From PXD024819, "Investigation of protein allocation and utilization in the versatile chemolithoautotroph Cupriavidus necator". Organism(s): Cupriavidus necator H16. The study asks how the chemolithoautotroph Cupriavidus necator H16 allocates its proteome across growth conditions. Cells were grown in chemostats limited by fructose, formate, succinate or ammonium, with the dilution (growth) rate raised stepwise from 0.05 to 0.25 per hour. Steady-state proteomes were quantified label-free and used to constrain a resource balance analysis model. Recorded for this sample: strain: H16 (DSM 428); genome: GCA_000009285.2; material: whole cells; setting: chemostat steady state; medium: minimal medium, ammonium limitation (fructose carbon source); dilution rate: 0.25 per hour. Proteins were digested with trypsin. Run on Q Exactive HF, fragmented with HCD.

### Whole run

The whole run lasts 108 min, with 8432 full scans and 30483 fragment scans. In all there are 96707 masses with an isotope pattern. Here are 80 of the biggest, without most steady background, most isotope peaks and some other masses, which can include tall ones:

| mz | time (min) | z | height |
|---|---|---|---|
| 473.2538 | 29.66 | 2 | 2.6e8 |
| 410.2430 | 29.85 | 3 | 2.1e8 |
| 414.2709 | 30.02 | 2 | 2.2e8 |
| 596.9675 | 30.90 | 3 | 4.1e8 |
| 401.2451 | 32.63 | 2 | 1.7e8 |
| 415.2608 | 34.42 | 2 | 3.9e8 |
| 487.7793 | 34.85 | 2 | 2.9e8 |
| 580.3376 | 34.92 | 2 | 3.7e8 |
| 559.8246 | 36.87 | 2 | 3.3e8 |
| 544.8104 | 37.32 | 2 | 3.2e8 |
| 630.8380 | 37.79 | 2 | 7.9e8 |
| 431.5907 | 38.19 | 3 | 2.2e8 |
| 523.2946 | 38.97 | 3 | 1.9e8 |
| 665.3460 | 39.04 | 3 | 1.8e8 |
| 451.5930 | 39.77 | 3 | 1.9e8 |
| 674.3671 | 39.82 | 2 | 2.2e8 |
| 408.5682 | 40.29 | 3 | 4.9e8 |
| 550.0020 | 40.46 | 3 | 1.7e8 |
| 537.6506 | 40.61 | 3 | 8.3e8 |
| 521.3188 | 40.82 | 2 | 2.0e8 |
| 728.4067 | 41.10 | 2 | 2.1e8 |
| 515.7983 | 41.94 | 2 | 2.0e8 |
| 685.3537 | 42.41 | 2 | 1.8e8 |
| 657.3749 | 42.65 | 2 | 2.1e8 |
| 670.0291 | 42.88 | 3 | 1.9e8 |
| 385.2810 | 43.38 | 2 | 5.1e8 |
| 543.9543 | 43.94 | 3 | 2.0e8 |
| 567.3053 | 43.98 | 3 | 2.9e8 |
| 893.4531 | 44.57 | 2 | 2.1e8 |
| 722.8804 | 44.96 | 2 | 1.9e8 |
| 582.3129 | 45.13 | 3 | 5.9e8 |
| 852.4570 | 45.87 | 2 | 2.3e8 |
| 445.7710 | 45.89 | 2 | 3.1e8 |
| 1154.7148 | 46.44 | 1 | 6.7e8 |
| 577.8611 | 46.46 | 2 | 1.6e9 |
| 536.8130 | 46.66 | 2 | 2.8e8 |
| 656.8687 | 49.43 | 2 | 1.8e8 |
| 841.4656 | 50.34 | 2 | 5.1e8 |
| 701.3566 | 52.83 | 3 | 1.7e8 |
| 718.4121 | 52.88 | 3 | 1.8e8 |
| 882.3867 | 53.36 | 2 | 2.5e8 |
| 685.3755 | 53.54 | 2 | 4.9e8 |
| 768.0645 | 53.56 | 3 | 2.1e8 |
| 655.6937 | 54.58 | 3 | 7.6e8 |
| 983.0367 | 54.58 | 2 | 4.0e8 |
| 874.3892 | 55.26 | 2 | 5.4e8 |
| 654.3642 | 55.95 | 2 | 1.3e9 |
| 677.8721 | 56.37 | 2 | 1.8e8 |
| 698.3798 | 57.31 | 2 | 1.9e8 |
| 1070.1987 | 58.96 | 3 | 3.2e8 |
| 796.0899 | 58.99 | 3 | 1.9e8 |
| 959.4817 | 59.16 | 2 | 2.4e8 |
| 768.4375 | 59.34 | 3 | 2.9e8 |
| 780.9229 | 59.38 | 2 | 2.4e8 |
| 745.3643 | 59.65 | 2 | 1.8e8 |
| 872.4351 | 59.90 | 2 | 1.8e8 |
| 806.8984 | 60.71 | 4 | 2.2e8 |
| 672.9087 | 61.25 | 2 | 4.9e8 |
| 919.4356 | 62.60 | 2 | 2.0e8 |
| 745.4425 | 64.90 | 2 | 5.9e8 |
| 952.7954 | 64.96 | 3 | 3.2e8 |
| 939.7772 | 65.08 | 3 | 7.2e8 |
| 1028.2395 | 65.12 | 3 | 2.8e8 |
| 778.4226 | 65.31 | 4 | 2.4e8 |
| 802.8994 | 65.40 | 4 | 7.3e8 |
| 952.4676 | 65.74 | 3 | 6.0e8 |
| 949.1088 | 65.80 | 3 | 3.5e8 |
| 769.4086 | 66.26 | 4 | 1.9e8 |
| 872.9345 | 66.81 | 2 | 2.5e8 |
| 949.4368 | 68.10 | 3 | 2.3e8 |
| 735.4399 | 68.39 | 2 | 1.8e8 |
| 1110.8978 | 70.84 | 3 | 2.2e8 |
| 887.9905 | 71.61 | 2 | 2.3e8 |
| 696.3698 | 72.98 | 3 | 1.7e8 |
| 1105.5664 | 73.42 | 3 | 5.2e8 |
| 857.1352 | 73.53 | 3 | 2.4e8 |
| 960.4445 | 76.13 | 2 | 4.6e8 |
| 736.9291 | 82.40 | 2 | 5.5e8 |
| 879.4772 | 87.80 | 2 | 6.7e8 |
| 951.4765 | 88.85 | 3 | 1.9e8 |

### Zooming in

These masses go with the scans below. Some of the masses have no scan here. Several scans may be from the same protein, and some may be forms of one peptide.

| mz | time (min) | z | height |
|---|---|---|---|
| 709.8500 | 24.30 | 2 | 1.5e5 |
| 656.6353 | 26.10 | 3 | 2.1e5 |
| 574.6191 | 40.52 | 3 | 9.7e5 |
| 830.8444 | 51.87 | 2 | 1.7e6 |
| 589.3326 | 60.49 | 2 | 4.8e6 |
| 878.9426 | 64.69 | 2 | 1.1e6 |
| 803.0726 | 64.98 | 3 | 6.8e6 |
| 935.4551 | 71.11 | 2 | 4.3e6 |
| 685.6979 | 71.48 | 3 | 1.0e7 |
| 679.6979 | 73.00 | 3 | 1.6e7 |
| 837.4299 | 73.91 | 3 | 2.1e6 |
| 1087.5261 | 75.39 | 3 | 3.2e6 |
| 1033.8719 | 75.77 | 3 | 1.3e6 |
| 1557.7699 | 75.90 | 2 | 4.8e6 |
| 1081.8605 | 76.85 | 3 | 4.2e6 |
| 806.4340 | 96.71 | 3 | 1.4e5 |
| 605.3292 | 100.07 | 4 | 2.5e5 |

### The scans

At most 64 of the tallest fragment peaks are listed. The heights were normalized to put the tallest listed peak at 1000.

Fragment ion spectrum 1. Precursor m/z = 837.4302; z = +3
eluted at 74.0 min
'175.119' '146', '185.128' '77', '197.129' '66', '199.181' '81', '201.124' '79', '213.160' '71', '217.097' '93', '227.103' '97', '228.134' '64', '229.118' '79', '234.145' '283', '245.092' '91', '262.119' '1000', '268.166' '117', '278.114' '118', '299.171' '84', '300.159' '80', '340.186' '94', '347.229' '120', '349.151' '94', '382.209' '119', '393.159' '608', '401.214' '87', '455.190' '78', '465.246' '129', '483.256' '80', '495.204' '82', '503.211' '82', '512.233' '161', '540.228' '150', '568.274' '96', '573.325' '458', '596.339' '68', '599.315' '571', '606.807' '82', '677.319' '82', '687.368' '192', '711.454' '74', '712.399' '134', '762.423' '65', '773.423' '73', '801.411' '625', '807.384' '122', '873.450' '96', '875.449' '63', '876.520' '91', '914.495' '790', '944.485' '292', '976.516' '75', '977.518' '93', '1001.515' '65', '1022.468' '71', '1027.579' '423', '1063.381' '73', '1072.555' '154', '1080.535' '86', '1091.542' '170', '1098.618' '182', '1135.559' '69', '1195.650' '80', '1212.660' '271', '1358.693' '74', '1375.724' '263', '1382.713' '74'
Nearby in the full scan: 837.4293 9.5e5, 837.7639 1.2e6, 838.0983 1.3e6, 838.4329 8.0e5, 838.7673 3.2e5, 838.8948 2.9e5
Candidate: FNMFPAVNTLYNALINNPEISK
Confidence in the match: possible, 50%
Lower-ranked matches: FNMFPAVNTLYNALLNNPEISK (possible, 50%)
I/L variants: identical fragment masses.
Fragment ions (first sequence): 262.119 [b2], 914.495 [y8], 801.411 [y7], 393.159 [b3], 573.325 [y5], 1027.579 [y9], 234.145 [y2], 1212.660 [y11], 1375.724 [y12], 687.368 [y6], 1098.618 [y10], 512.233 [a4], 540.228 [b4], 807.384 [b7], 347.229 [y3], 382.209 [int PAVN], 278.114 [int YN], 268.166 [int PAV], 227.103 [int PE], 340.186 [int PEI], 349.151 [int YNA], 977.518 [y18-NH3++], 245.092 [b2-NH3], 299.171 [int NAL], 483.256 [int PAVNT], 201.124 [int IS], 455.190 [int NNPE], 185.128 [int AL], 1358.693 [y12-NH3], 1022.468 [b9], 1135.559 [b10], 596.339 [int PAVNTL], 228.134 [int IN]

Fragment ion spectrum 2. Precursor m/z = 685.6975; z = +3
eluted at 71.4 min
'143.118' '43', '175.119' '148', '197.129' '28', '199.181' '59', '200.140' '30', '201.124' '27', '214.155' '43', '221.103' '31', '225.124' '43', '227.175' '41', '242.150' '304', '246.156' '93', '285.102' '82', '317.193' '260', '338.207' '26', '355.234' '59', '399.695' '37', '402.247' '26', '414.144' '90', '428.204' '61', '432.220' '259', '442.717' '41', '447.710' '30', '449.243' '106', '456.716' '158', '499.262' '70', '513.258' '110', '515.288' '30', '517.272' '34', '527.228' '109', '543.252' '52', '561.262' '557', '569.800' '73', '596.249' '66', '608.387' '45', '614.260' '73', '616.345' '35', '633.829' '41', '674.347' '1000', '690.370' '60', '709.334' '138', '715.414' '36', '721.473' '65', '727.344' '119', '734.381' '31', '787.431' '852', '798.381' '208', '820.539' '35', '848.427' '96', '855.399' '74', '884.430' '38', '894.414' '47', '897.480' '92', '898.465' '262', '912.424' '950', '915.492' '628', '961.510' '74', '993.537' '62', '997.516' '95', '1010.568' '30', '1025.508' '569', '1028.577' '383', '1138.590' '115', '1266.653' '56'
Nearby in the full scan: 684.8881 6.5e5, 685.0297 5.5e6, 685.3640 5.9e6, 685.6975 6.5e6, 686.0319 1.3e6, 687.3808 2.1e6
Candidate: M[Oxidation]HELSLAGGILQLLEDAAR with an M+2 precursor
Confidence in the match: confident, 99%
Fragment ions: 674.347 [y6], 912.424 [b9], 787.431 [y7], 915.492 [y8], 1025.508 [b10], 561.262 [y5], 1028.577 [y9], 242.150 [int LQ], 898.465 [y8-NH3], 317.193 [y3], 432.220 [y4], 798.381 [b7], 456.716 [b9++], 175.119 [y1], 709.334 [b6-H2O], 727.344 [b6], 1138.590 [b11], 513.258 [b10++], 527.228 [b4], 449.243 [y8-H2O++], 848.427 [b9-CH4SO], 997.516 [a10], 246.156 [y2], 897.480 [y8-H2O], 414.144 [b3], 285.102 [b2], 855.399 [b8], 961.510 [b10-CH4SO], 614.260 [b5], 569.800 [b11++], 596.249 [b5-H2O], 428.204 [b8++], 690.370 [b13++], 355.234 [int ILQ], 199.181 [int IL-CO], 1266.653 [b12], 543.252 [y5-H2O], 894.414 [b9-H2O], 214.155 [int LQ-CO], 227.175 [int IL], 633.829 [b12++], 884.430 [a9], 399.695 [b7++], 734.381 [b7-CH4SO], 221.103 [b2-CH4SO], 1010.568 [y9-H2O], 447.710 [b9-H2O++], 201.124 [int LS]

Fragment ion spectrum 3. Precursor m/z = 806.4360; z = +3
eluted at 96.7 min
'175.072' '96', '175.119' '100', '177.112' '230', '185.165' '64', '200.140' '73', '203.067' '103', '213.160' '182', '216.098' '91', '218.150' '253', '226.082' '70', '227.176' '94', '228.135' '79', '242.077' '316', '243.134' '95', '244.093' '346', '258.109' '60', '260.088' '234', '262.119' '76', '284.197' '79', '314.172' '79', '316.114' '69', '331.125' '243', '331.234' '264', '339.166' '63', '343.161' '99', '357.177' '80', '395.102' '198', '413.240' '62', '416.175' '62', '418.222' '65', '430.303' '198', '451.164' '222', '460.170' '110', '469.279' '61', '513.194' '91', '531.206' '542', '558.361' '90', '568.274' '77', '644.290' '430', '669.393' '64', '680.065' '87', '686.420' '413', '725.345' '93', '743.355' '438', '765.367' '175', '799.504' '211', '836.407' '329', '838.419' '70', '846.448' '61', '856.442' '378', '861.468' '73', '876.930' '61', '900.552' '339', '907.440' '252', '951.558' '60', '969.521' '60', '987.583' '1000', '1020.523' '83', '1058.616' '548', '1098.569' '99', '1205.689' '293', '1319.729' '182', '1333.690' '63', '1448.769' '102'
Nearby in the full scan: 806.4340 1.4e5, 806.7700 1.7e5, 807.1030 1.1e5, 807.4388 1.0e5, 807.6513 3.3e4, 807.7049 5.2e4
Candidate: DSGAEAIVILENFASTLQQVLAK
Confidence in the match: confident, 99%
Fragment ions: 987.583 [y9], 1058.616 [y10], 531.206 [b6], 743.355 [b8], 644.290 [b7], 686.420 [y6], 856.442 [b9], 244.093 [int EN], 900.552 [y8], 242.077 [b3-H2O], 1205.689 [y11], 331.234 [y3], 218.150 [y2], 331.125 [b4], 260.088 [b3], 799.504 [y7], 430.303 [y4], 1319.729 [y12], 213.160 [int IV], 460.170 [b5], 203.067 [b2], 1448.769 [y13], 1098.569 [b11], 175.072 [a2], 243.134 [int LE], 227.176 [int IL], 725.345 [b8-H2O], 216.098 [int SGA], 513.194 [b6-H2O], 558.361 [y5], 357.177 [int LEN], 228.135 [int QV], 314.172 [int EAI], 284.197 [int AIV], 262.119 [int NF], 200.140 [y2-H2O], 226.082 [int EN-H2O], 669.393 [y6-NH3], 185.165 [int IV-CO], 339.166 [int LEN-H2O], 413.240 [int EAIV], 469.279 [int LQQV], 969.521 [b10], 258.109 [int GAE]

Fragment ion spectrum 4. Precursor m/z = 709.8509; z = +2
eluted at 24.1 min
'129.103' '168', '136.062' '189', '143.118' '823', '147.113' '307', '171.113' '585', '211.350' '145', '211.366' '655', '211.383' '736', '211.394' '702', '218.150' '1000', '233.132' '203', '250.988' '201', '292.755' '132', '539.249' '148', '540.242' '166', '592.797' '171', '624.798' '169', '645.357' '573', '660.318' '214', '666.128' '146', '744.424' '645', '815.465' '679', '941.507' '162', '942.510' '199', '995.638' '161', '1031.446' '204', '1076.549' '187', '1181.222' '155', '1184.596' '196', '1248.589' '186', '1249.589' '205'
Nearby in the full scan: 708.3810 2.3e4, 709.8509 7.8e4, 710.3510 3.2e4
Candidate: VAN[Deamidated]GGGM[Oxidation]AVQEAVAK
Confidence in the match: probable, 95%
Fragment ions: 218.150 [y2], 143.118 [a2], 815.465 [y8], 744.424 [y7], 171.113 [b2], 645.357 [y6], 147.113 [y1], 660.318 [y14++], 1249.589 [y13 isotope], 1031.446 [b11], 1184.596 [y13-CH4SO], 1076.549 [y11], 1248.589 [y13], 592.797 [y13-CH4SO++], 624.798 [y13++], 129.103 [y1-H2O], 540.242 [b7-CH4SO]

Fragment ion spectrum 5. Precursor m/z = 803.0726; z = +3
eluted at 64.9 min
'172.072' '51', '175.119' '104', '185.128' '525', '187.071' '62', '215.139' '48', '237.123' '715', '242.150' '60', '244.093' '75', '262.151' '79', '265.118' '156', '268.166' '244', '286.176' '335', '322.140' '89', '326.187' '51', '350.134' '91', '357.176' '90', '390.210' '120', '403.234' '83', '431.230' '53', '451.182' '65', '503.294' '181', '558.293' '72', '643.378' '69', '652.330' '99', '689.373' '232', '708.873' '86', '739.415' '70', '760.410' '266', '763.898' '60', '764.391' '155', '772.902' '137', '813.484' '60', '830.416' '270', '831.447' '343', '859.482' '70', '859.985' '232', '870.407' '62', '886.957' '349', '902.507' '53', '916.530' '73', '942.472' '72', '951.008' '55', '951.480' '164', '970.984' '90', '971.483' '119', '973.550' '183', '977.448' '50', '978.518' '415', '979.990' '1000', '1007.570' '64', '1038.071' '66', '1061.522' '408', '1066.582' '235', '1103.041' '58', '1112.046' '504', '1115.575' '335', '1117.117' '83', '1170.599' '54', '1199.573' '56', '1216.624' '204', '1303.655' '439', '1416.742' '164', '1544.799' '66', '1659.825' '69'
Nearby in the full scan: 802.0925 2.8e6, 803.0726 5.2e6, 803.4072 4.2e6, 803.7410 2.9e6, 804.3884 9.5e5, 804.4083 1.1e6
Candidate: AITYGELDQLSTHFAAWLQSR
Confidence in the match: confident, 99%
Fragment ions: 979.990 [y17++], 237.123 [int TY-CO], 185.128 [b2], 1112.046 [y19++], 1303.655 [y11], 978.518 [y8], 1061.522 [y18++], 886.957 [y15++], 831.447 [y7], 286.176 [b3], 1115.575 [y9], 830.416 [y14++], 760.410 [y6], 268.166 [b3-H2O], 689.373 [y5], 1216.624 [y10], 503.294 [y4], 951.480 [y16++], 1416.742 [y12], 265.118 [int TY], 764.391 [y13-NH3++], 772.902 [y13++], 390.210 [y3], 971.483 [y17-NH3++], 175.119 [y1], 652.330 [y11++], 350.134 [int YGE], 970.984 [y17-H2O++], 357.176 [int LDQ], 322.140 [int TYG], 708.873 [y12++], 262.151 [y2], 244.093 [int DQ], 558.293 [y9++], 942.472 [y16-H2O++], 1659.825 [y14], 1544.799 [y13], 451.182 [int TYGE], 187.071 [int GE], 242.150 [int QL], 763.898 [y13-H2O++], 1103.041 [y19-H2O++], 431.230 [b4-H2O], 215.139 [int IT]

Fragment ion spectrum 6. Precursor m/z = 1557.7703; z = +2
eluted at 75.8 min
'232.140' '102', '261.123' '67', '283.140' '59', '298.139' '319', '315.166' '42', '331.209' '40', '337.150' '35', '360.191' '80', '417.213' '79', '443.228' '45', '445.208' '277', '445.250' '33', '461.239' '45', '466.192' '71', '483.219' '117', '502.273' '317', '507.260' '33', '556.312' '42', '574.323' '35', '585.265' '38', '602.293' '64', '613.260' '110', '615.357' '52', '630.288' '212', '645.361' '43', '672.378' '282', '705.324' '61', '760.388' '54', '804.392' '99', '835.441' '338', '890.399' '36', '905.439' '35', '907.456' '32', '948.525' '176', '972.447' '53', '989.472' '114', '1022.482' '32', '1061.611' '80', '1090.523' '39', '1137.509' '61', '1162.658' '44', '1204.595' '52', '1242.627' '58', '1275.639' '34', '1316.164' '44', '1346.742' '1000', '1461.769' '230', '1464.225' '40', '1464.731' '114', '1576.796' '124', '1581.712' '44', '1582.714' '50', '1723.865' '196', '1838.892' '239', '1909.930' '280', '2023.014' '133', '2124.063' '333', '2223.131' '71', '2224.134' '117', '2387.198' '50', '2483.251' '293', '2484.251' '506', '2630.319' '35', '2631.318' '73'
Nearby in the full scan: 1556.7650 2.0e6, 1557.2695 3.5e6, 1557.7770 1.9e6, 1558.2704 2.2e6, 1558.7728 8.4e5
Candidate: NAPAEFPYVTLADFDDPSTLIYGIGNVGR with an M+2 precursor
Confidence in the match: confident, 99%
Fragment ions: 1346.742 [y13], 2484.251 [y23 isotope], 835.441 [y8], 2124.063 [y20], 298.139 [int PAE], 502.273 [y5], 2483.251 [y23], 672.378 [y7], 1909.930 [y18], 445.208 [int PAEF], 1838.892 [y17], 1461.769 [y14], 630.288 [b6], 1723.865 [y16], 948.525 [y9], 2023.014 [y19], 1576.796 [y15], 483.219 [b5], 2224.134 [y21 isotope], 1464.731 [y27++ isotope], 989.472 [b9], 613.260 [b6-NH3], 232.140 [y2], 360.191 [int PYV], 1061.611 [y10], 2631.318 [y24 isotope], 466.192 [b5-NH3], 2223.131 [y21], 261.123 [int PY], 602.293 [a6], 705.324 [int PAEFPY], 283.140 [b3], 972.447 [b9-NH3], 615.357 [y6], 461.239 [int PYVT], 1162.658 [y11], 645.361 [int PYVTLA], 331.209 [y3], 1464.225 [y27++], 1090.523 [b10], 890.399 [b8], 574.323 [int PYVTL], 337.150 [b4-NH3], 2630.319 [y24], 507.260 [int FPYV], 445.250 [y4]

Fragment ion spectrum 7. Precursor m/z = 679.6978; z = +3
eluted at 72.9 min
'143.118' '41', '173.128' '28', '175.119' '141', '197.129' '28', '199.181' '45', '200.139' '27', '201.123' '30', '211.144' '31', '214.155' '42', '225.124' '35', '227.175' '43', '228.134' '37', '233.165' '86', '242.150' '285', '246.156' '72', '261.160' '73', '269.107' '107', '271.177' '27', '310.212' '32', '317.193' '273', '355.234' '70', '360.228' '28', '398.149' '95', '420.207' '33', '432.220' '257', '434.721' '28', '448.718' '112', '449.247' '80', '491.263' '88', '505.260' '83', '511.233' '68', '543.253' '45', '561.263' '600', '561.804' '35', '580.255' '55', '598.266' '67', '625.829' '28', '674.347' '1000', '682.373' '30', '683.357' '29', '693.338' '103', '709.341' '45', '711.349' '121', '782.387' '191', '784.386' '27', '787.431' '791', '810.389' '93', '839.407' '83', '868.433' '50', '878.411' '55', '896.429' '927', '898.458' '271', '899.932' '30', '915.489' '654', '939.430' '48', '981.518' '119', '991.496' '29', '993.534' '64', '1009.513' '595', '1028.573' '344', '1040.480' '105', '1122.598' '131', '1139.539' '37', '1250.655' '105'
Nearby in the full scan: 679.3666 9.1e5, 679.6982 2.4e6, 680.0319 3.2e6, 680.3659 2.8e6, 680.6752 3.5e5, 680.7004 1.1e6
Candidate: MHELSLAGGILQLLEDAAR
Confidence in the match: confident, 99%
Fragment ions: 674.347 [y6], 896.429 [b9], 787.431 [y7], 915.489 [y8], 561.263 [y5], 1009.513 [b10], 1028.573 [y9], 242.150 [int LQ], 317.193 [y3], 898.458 [y8-NH3], 432.220 [y4], 782.387 [b7], 175.119 [y1], 1122.598 [b11], 711.349 [b6], 981.518 [a10], 448.718 [b9++], 269.107 [b2], 1250.655 [b12], 693.338 [b6-H2O], 398.149 [b3], 839.407 [b8], 505.260 [b10++], 449.247 [y8-H2O++], 246.156 [y2], 355.234 [int ILQ], 511.233 [b4], 598.266 [b5], 580.255 [b5-H2O], 878.411 [b9-H2O], 868.433 [a9], 199.181 [int IL-CO], 543.253 [y5-H2O], 227.175 [int IL], 214.155 [int LQ-CO], 228.134 [int GGI], 561.804 [b11++], 420.207 [b8++], 682.373 [b13++], 201.123 [int LS], 683.357 [a6], 991.496 [b10-H2O], 173.128 [int LS-CO], 625.829 [b12++]

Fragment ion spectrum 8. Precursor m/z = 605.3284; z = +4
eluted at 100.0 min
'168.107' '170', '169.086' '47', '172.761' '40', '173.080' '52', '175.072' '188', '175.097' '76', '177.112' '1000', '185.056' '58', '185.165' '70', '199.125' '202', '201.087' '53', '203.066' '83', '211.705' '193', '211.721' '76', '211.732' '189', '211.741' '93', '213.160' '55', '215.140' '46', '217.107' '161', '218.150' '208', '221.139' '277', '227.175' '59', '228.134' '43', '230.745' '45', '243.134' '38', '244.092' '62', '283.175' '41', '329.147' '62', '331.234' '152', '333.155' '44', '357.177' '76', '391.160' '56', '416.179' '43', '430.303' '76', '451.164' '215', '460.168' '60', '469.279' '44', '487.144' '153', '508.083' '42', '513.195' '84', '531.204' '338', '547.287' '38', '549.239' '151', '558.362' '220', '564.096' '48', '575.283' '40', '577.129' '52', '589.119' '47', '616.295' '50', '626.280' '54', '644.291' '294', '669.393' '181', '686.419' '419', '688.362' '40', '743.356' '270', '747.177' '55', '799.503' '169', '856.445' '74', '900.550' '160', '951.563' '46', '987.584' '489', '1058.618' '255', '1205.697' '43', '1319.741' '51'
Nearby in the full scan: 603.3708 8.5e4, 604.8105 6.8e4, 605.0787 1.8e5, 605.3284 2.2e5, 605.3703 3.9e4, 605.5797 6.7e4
Candidate: DSGAEAIVILENFASTLQQVLAK with an M+1 precursor
Confidence in the match: confident, 99%
Fragment ions: 987.584 [y9], 686.419 [y6], 531.204 [b6], 644.291 [b7], 743.356 [b8], 1058.618 [y10], 558.362 [y5], 218.150 [y2], 175.072 [a2], 669.393 [y6-NH3], 799.503 [y7], 900.550 [y8], 331.234 [y3], 513.195 [b6-H2O], 203.066 [b2], 357.177 [int LEN], 430.303 [y4], 856.445 [b9], 185.165 [int IV-CO], 244.092 [int EN], 329.147 [int GAEA], 460.168 [b5], 227.175 [int IL], 185.056 [b2-H2O], 391.160 [int ENF], 213.160 [int IV], 626.280 [b7-H2O], 201.087 [int AE], 1319.741 [y12], 616.295 [a7], 215.140 [int TL], 333.155 [int NFA], 469.279 [int LQQV], 1205.697 [y11], 228.134 [int QV], 243.134 [int LE]

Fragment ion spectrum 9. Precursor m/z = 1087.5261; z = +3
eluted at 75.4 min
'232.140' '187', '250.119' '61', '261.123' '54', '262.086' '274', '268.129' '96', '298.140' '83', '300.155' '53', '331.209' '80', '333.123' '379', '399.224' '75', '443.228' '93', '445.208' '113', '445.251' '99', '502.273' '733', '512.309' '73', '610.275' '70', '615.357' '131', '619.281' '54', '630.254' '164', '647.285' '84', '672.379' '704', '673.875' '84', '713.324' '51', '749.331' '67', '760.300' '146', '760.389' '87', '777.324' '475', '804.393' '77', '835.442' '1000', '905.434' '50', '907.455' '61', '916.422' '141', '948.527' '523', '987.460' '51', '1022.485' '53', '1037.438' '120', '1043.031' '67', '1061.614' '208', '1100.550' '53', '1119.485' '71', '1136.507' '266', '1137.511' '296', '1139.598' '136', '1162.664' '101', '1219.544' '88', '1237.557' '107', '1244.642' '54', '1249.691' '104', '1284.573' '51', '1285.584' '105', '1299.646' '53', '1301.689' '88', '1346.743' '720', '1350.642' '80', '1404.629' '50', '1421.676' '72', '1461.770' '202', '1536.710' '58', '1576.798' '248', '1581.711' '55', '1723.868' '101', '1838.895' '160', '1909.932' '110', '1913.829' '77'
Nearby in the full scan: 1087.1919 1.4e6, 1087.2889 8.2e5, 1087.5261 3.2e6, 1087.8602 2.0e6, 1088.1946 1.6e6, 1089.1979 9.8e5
Candidate: M[Oxidation]NAPAEFPYVTLADFDDPSTLIYGIGNVGR with an M+1 precursor
Confidence in the match: confident, 99%
Fragment ions: 835.442 [y8], 502.273 [y5], 1346.743 [y13], 672.379 [y7], 948.527 [y9], 777.324 [b7], 333.123 [b3], 1137.511 [b10 isotope], 262.086 [b2], 1136.507 [b10], 1576.798 [y15], 1061.614 [y10], 1461.770 [y14], 232.140 [y2], 630.254 [b6], 1838.895 [y17], 760.300 [b7-NH3], 615.357 [y6], 1037.438 [b9], 445.208 [int PAEF], 1909.932 [y18], 1237.557 [b11], 1249.691 [y12], 1162.664 [y11], 1723.868 [y16], 445.251 [y4], 1219.544 [b11-H2O], 673.875 [y13++], 298.140 [int PAE], 331.209 [y3], 1350.642 [b12], 1913.829 [b17], 399.224 [int PSTL], 512.309 [int PSTLI], 1421.676 [b13], 1119.485 [b10-NH3], 749.331 [a7], 1536.710 [b14], 261.123 [int PY], 300.155 [int LAD], 713.324 [b7-CH4SO]

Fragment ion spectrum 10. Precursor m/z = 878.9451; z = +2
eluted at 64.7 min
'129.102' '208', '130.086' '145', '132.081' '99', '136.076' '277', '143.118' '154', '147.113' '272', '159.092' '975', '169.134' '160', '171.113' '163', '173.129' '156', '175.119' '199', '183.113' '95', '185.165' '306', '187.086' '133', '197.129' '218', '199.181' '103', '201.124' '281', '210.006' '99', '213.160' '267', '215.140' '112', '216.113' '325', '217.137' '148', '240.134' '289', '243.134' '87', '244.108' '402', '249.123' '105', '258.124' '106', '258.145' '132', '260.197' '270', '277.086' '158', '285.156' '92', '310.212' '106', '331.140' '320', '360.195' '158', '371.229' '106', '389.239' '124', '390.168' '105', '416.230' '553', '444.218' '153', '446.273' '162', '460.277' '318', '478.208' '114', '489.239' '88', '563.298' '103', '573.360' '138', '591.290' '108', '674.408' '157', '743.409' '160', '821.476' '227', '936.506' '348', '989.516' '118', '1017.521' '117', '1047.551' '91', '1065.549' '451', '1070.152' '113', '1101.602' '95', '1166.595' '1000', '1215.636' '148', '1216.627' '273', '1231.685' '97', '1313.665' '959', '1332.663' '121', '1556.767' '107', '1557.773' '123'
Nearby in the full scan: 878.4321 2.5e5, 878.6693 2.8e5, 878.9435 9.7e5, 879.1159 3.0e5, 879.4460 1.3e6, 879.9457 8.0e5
Candidate: LSGWFTEDFTLAELK
Confidence in the match: confident, 99%
Fragment ions: 1166.595 [y10], 159.092 [immonium W], 1313.665 [y11], 1065.549 [y9], 244.108 [int GW], 936.506 [y8], 216.113 [int GW-CO], 331.140 [int SGW], 460.277 [y4], 240.134 [b3-H2O], 201.124 [b2], 147.113 [y1], 260.197 [y2], 821.476 [y7], 197.129 [int TL-H2O], 129.102 [y1-H2O], 674.408 [y6], 173.129 [a2], 130.086 [y1-NH3], 573.360 [y5], 258.145 [b3], 389.239 [y3], 1557.773 [y13 isotope], 478.208 [int SGWF], 215.140 [int TL], 591.290 [b5], 1556.767 [y13], 371.229 [y3-H2O], 249.123 [int FT], 563.298 [a5], 183.113 [b2-H2O], 243.134 [int EL]

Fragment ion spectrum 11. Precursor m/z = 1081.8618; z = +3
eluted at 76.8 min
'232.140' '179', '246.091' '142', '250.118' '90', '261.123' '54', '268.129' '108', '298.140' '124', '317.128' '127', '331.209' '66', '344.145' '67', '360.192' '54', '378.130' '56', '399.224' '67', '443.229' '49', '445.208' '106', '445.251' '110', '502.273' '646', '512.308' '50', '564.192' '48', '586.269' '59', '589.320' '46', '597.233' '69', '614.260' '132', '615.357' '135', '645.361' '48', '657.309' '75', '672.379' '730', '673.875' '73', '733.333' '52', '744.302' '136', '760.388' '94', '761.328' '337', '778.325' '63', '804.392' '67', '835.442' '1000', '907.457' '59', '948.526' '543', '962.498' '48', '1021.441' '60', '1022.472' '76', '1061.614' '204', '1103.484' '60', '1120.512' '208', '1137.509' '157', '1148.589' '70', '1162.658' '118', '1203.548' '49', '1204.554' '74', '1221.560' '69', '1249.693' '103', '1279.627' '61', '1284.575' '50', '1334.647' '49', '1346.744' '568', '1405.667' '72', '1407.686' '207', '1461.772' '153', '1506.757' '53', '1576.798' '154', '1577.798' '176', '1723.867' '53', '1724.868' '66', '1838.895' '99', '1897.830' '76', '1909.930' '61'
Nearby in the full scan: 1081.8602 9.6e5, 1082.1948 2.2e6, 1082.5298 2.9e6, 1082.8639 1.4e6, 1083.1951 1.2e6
Candidate: MNAPAEFPYVTLADFDDPSTLIYGIGNVGR
Confidence in the match: confident, 99%
Fragment ions: 835.442 [y8], 672.379 [y7], 502.273 [y5], 1346.744 [y13], 948.526 [y9], 761.328 [b7], 1120.512 [b10], 1061.614 [y10], 232.140 [y2], 1577.798 [y15 isotope], 1576.798 [y15], 1461.772 [y14], 246.091 [b2], 744.302 [b7-NH3], 615.357 [y6], 614.260 [b6], 317.128 [b3], 298.140 [int PAE], 1162.658 [y11], 445.251 [y4], 445.208 [int PAEF], 1249.693 [y12], 1838.895 [y17], 1897.830 [b17], 673.875 [y13++], 1221.560 [b11], 597.233 [b6-NH3], 399.224 [int PSTL], 331.209 [y3], 1724.868 [y16 isotope], 1909.930 [y18], 1021.441 [b9], 1103.484 [b10-NH3], 586.269 [a6], 378.130 [int DFD], 261.123 [int PY], 360.192 [int PYV], 1723.867 [y16], 733.333 [a7], 512.308 [int PSTLI], 1334.647 [b12], 1203.548 [b11-H2O], 645.361 [int PYVTLA]

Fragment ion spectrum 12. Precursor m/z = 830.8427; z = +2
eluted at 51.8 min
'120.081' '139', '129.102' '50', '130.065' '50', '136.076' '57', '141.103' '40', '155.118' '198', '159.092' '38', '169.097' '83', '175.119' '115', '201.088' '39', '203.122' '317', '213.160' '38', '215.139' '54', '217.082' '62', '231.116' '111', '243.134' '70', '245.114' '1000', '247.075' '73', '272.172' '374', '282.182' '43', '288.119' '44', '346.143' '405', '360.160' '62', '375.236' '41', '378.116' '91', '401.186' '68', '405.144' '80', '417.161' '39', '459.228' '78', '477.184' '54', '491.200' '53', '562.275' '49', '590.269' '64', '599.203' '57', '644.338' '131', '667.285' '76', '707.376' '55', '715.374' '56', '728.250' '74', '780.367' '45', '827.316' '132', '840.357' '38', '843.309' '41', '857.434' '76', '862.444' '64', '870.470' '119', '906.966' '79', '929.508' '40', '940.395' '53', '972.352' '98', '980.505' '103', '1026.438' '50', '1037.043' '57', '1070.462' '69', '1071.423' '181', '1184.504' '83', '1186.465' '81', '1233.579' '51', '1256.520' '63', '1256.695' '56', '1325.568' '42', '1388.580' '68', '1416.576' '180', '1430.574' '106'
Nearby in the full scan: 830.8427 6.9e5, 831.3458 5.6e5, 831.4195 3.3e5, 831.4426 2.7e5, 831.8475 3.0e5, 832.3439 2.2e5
Candidate: VMDMLVEDHWC[Carbamidomethyl]PE
Confidence in the match: confident, 99%
Fragment ions: 245.114 [y2], 346.143 [b3], 203.122 [a2], 1071.423 [y8], 1416.576 [b11], 231.116 [b2], 1430.574 [y11], 972.352 [y7], 378.116 [int MDM], 1184.504 [y9], 405.144 [y3], 459.228 [int DMLV], 247.075 [int MD], 1070.462 [b9], 1388.580 [a11], 590.269 [b5], 360.160 [int DML], 599.203 [int DHWC[Carbamidomethyl]], 477.184 [b4], 491.200 [int MDML], 562.275 [a5], 843.309 [y6], 159.092 [immonium W], 213.160 [int LV]

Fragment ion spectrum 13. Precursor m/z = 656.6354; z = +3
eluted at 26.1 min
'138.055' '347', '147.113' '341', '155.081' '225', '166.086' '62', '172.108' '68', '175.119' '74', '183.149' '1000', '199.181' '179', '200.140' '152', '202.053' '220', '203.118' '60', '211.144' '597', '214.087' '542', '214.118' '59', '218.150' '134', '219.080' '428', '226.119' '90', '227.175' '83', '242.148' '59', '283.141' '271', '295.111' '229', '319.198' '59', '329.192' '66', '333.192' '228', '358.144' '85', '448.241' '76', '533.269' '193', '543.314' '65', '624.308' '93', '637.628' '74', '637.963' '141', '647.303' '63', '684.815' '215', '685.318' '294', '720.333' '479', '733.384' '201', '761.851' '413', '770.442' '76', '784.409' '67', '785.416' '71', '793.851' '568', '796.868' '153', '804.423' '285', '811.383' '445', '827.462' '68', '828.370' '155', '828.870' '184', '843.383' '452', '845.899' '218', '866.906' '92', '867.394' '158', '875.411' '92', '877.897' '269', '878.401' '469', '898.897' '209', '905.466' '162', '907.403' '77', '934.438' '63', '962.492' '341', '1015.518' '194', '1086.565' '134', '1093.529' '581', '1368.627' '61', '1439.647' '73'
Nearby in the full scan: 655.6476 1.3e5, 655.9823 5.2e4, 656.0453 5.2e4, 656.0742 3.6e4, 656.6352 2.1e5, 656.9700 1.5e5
Candidate: GPQVM[Oxidation]AGYW[Dioxidation]NRPDETAK
Confidence in the match: likely, 80%
Fragment ions: 793.851 [y13++], 720.333 [y12++], 843.383 [y14++], 811.383 [y14-CH4SO++], 761.851 [y13-CH4SO++], 147.113 [y1], 685.318 [y11++ isotope], 283.141 [b3], 155.081 [b2], 684.815 [y11++], 898.897 [y15-NH3++], 200.140 [y2-H2O], 637.963 [y16+++ isotope], 218.150 [y2], 448.241 [y4], 637.628 [y16+++], 1439.647 [y12], 647.303 [y10-H2O++], 1368.627 [y11], 319.198 [y3]

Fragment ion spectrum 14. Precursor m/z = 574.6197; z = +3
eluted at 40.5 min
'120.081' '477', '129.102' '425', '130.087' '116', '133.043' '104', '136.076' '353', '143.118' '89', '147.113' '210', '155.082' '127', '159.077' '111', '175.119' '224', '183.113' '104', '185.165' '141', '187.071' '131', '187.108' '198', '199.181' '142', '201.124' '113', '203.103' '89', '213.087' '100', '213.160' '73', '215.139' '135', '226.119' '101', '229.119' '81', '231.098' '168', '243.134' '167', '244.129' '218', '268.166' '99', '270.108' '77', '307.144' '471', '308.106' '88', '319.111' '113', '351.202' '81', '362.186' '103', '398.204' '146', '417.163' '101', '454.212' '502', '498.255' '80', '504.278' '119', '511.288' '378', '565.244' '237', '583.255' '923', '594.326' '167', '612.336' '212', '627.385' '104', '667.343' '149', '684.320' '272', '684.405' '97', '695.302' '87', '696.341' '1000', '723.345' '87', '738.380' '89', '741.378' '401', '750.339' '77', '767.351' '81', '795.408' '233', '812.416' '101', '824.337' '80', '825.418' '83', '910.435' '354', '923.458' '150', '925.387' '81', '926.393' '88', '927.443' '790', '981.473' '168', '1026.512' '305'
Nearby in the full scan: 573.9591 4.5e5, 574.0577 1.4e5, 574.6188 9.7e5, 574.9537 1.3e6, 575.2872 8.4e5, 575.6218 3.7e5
Candidate: KDPGLTEADVIEFC[Carbamidomethyl]K
Confidence in the match: confident, 99%
Fragment ions: 696.341 [y5], 583.255 [y4], 927.443 [b9], 454.212 [y3], 120.081 [immonium F], 307.144 [y2], 129.102 [y1-H2O], 741.378 [b7], 511.288 [b5], 910.435 [y7], 1026.512 [b10], 565.244 [y4-H2O], 795.408 [y6], 244.129 [b2], 612.336 [b6], 147.113 [y1], 231.098 [int TE], 981.473 [y8], 594.326 [b6-H2O], 243.134 [int IE], 398.204 [b4], 185.165 [int VI-CO], 215.139 [int LT], 187.071 [int AD], 155.082 [int PG], 130.087 [y1-NH3], 159.077 [int AD-CO], 133.043 [immonium C(cam)], 362.186 [b7-H2O++], 226.119 [b2-H2O], 812.416 [b8], 417.163 [int TEAD], 213.087 [int DP], 268.166 [int PGL], 203.103 [int TE-CO], 308.106 [int FC[Carbamidomethyl]], 498.255 [int PGLTE], 270.108 [int DPG], 213.160 [int VI]
Further peaks fit a co-eluting peptide: HPEVGTEFSAYLESR (3+), giving 175.119 [y1], 504.278 [y4], 667.343 [y5], 738.380 [y6], 750.339 [b7]

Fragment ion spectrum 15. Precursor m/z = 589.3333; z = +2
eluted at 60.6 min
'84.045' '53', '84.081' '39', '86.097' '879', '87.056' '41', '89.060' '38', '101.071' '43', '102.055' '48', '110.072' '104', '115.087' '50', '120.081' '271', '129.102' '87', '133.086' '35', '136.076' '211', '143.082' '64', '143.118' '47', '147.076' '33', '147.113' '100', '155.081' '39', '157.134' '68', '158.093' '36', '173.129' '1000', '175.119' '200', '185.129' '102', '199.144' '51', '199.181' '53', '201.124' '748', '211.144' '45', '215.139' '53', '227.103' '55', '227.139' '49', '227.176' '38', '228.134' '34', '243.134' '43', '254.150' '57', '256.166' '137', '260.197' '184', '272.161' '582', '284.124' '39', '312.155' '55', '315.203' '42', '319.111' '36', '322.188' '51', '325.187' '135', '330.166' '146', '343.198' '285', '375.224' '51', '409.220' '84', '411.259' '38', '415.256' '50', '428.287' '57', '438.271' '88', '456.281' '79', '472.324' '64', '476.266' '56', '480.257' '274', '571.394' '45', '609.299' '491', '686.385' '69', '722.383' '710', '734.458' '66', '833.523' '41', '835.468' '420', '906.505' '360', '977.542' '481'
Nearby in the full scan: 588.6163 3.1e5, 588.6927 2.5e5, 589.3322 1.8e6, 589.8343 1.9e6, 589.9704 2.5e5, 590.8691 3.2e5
Candidate: SLAALLEASFR
Confidence in the match: confident, 99%
Fragment ions: 173.129 [a2], 86.097 [immonium L/I], 201.124 [b2], 722.383 [y6], 272.161 [b3], 609.299 [y5], 977.542 [y9], 835.468 [y7], 906.505 [y8], 343.198 [b4], 480.257 [y4], 120.081 [immonium F], 175.119 [y1], 256.166 [int LAA], 325.187 [b4-H2O], 185.129 [int LA], 438.271 [b5-H2O], 409.220 [y3], 456.281 [b5], 157.134 [int LA-CO], 143.082 [int AA], 428.287 [a5], 254.150 [b3-H2O], 199.181 [int LL-CO], 215.139 [int LE-CO], 84.045 [immonium E-H2O], 322.188 [y2], 115.087 [int AA-CO], 102.055 [immonium E], 243.134 [int LE], 315.203 [a4], 227.176 [int LL], 158.093 [y1-NH3]
Further peaks fit a co-eluting peptide: C[Carbamidomethyl]FQC[Carbamidomethyl]LPEVYVLAIR (3+), giving 472.324 [y4], 571.394 [y5], 734.458 [y6], 833.523 [y7]

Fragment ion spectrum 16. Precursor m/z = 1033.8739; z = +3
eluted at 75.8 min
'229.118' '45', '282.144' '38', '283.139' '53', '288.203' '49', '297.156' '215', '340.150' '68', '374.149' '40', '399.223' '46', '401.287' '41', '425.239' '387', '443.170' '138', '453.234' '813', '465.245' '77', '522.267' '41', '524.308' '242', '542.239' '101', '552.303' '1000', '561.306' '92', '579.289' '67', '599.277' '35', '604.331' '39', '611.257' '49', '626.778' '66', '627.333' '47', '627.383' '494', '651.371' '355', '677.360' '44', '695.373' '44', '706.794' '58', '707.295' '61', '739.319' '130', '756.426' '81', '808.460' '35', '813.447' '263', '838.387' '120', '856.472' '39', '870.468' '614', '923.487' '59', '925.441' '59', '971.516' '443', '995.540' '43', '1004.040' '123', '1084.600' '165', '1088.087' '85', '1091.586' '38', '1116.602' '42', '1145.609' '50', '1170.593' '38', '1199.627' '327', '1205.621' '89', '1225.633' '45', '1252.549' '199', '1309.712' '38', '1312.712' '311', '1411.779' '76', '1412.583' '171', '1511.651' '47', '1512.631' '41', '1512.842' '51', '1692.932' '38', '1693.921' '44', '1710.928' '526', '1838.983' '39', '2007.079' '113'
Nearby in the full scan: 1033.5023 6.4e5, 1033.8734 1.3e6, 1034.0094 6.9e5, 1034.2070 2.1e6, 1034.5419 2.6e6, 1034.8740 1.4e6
Candidate: [Gln->pyro-Glu]-QLDLVVC[Carbamidomethyl]GGPAPAQPTTVIDLTGGEPELIR
Confidence in the match: confident, 99%
Fragment ions: 552.303 [b5], 453.234 [b4], 870.468 [y8], 1710.928 [y16], 627.383 [y5], 971.516 [y9], 425.239 [a4], 651.371 [b6], 1199.627 [y11], 1312.712 [y12], 813.447 [y7], 524.308 [a5], 297.156 [int PAQ], 1084.600 [y10], 1004.040 [y19++], 2007.079 [y19], 1088.087 [y21++], 756.426 [y6], 465.245 [int PAPAQ], 1411.779 [y13], 340.150 [b3], 925.441 [b9], 283.139 [int GGPA], 288.203 [y2], 627.333 [int PTTVID], 399.223 [int PTTV], 229.118 [int LD], 1116.602 [y22++], 401.287 [y3], 374.149 [int VC[Carbamidomethyl]GG], 1838.983 [y17]

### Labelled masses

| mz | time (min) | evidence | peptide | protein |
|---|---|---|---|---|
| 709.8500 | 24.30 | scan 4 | VAN[Deamidated]GGGM[Oxidation]AVQEAVAK | fadD3 |
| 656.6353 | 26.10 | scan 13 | GPQVM[Oxidation]AGYW[Dioxidation]NRPDETAK (uncertain) | fadD3, if the peptide is right |
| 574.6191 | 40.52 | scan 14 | KDPGLTEADVIEFC[Carbamidomethyl]K | fadD3 |
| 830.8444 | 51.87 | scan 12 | VMDMLVEDHWC[Carbamidomethyl]PE | hypA |
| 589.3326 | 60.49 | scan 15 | SLAALLEASFR | fadD3 |
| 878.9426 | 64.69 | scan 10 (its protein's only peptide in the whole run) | LSGWFTEDFTLAELK | gdpD (rests on one peptide) |
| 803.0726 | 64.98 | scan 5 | AITYGELDQLSTHFAAWLQSR | fadD3 |
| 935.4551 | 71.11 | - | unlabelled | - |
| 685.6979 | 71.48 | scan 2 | M[Oxidation]HELSLAGGILQLLEDAAR with an M+2 precursor | hypA |
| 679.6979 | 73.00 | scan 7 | MHELSLAGGILQLLEDAAR | hypA |
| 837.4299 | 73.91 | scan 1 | FNMFPAVNTLYNALINNPEISK (I or L uncertain) | fadD3 |
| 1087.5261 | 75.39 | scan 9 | M[Oxidation]NAPAEFPYVTLADFDDPSTLIYGIGNVGR with an M+1 precursor | hoxW |
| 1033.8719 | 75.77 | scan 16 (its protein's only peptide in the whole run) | [Gln->pyro-Glu]-QLDLVVC[Carbamidomethyl]GGPAPAQPTTVIDLTGGEPELIR | Putative translation factor (SUA5) (Q0KCC9) (rests on one peptide) |
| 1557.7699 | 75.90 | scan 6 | NAPAEFPYVTLADFDDPSTLIYGIGNVGR with an M+2 precursor | hoxW |
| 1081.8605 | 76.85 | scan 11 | MNAPAEFPYVTLADFDDPSTLIYGIGNVGR | hoxW |
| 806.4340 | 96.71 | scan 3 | DSGAEAIVILENFASTLQQVLAK | fadD3 |
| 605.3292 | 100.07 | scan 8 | DSGAEAIVILENFASTLQQVLAK with an M+1 precursor | fadD3 |

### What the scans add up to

- Scans 1, 3, 4, 5, 8, 14 and 15: 6 peptides of Long-chain-fatty-acid--CoA ligase (fadD3, Q0K6K9). These scans cover residues 24-34, 48-68, 118-140, 303-324, 332-346 and 508-522 of its 560 residues. Scan 13 may belong here too.
- Scans 2, 7 and 12: 2 peptides of Hydrogenase maturation factor HypA (hypA, P31901). These scans cover residues 1-19 and 107-119 of its 119 residues.
- Scans 6, 9 and 11: 2 peptides of Hydrogenase maturation protease (hoxW, Q79IP0). These scans cover residues 1-30 of its 165 residues.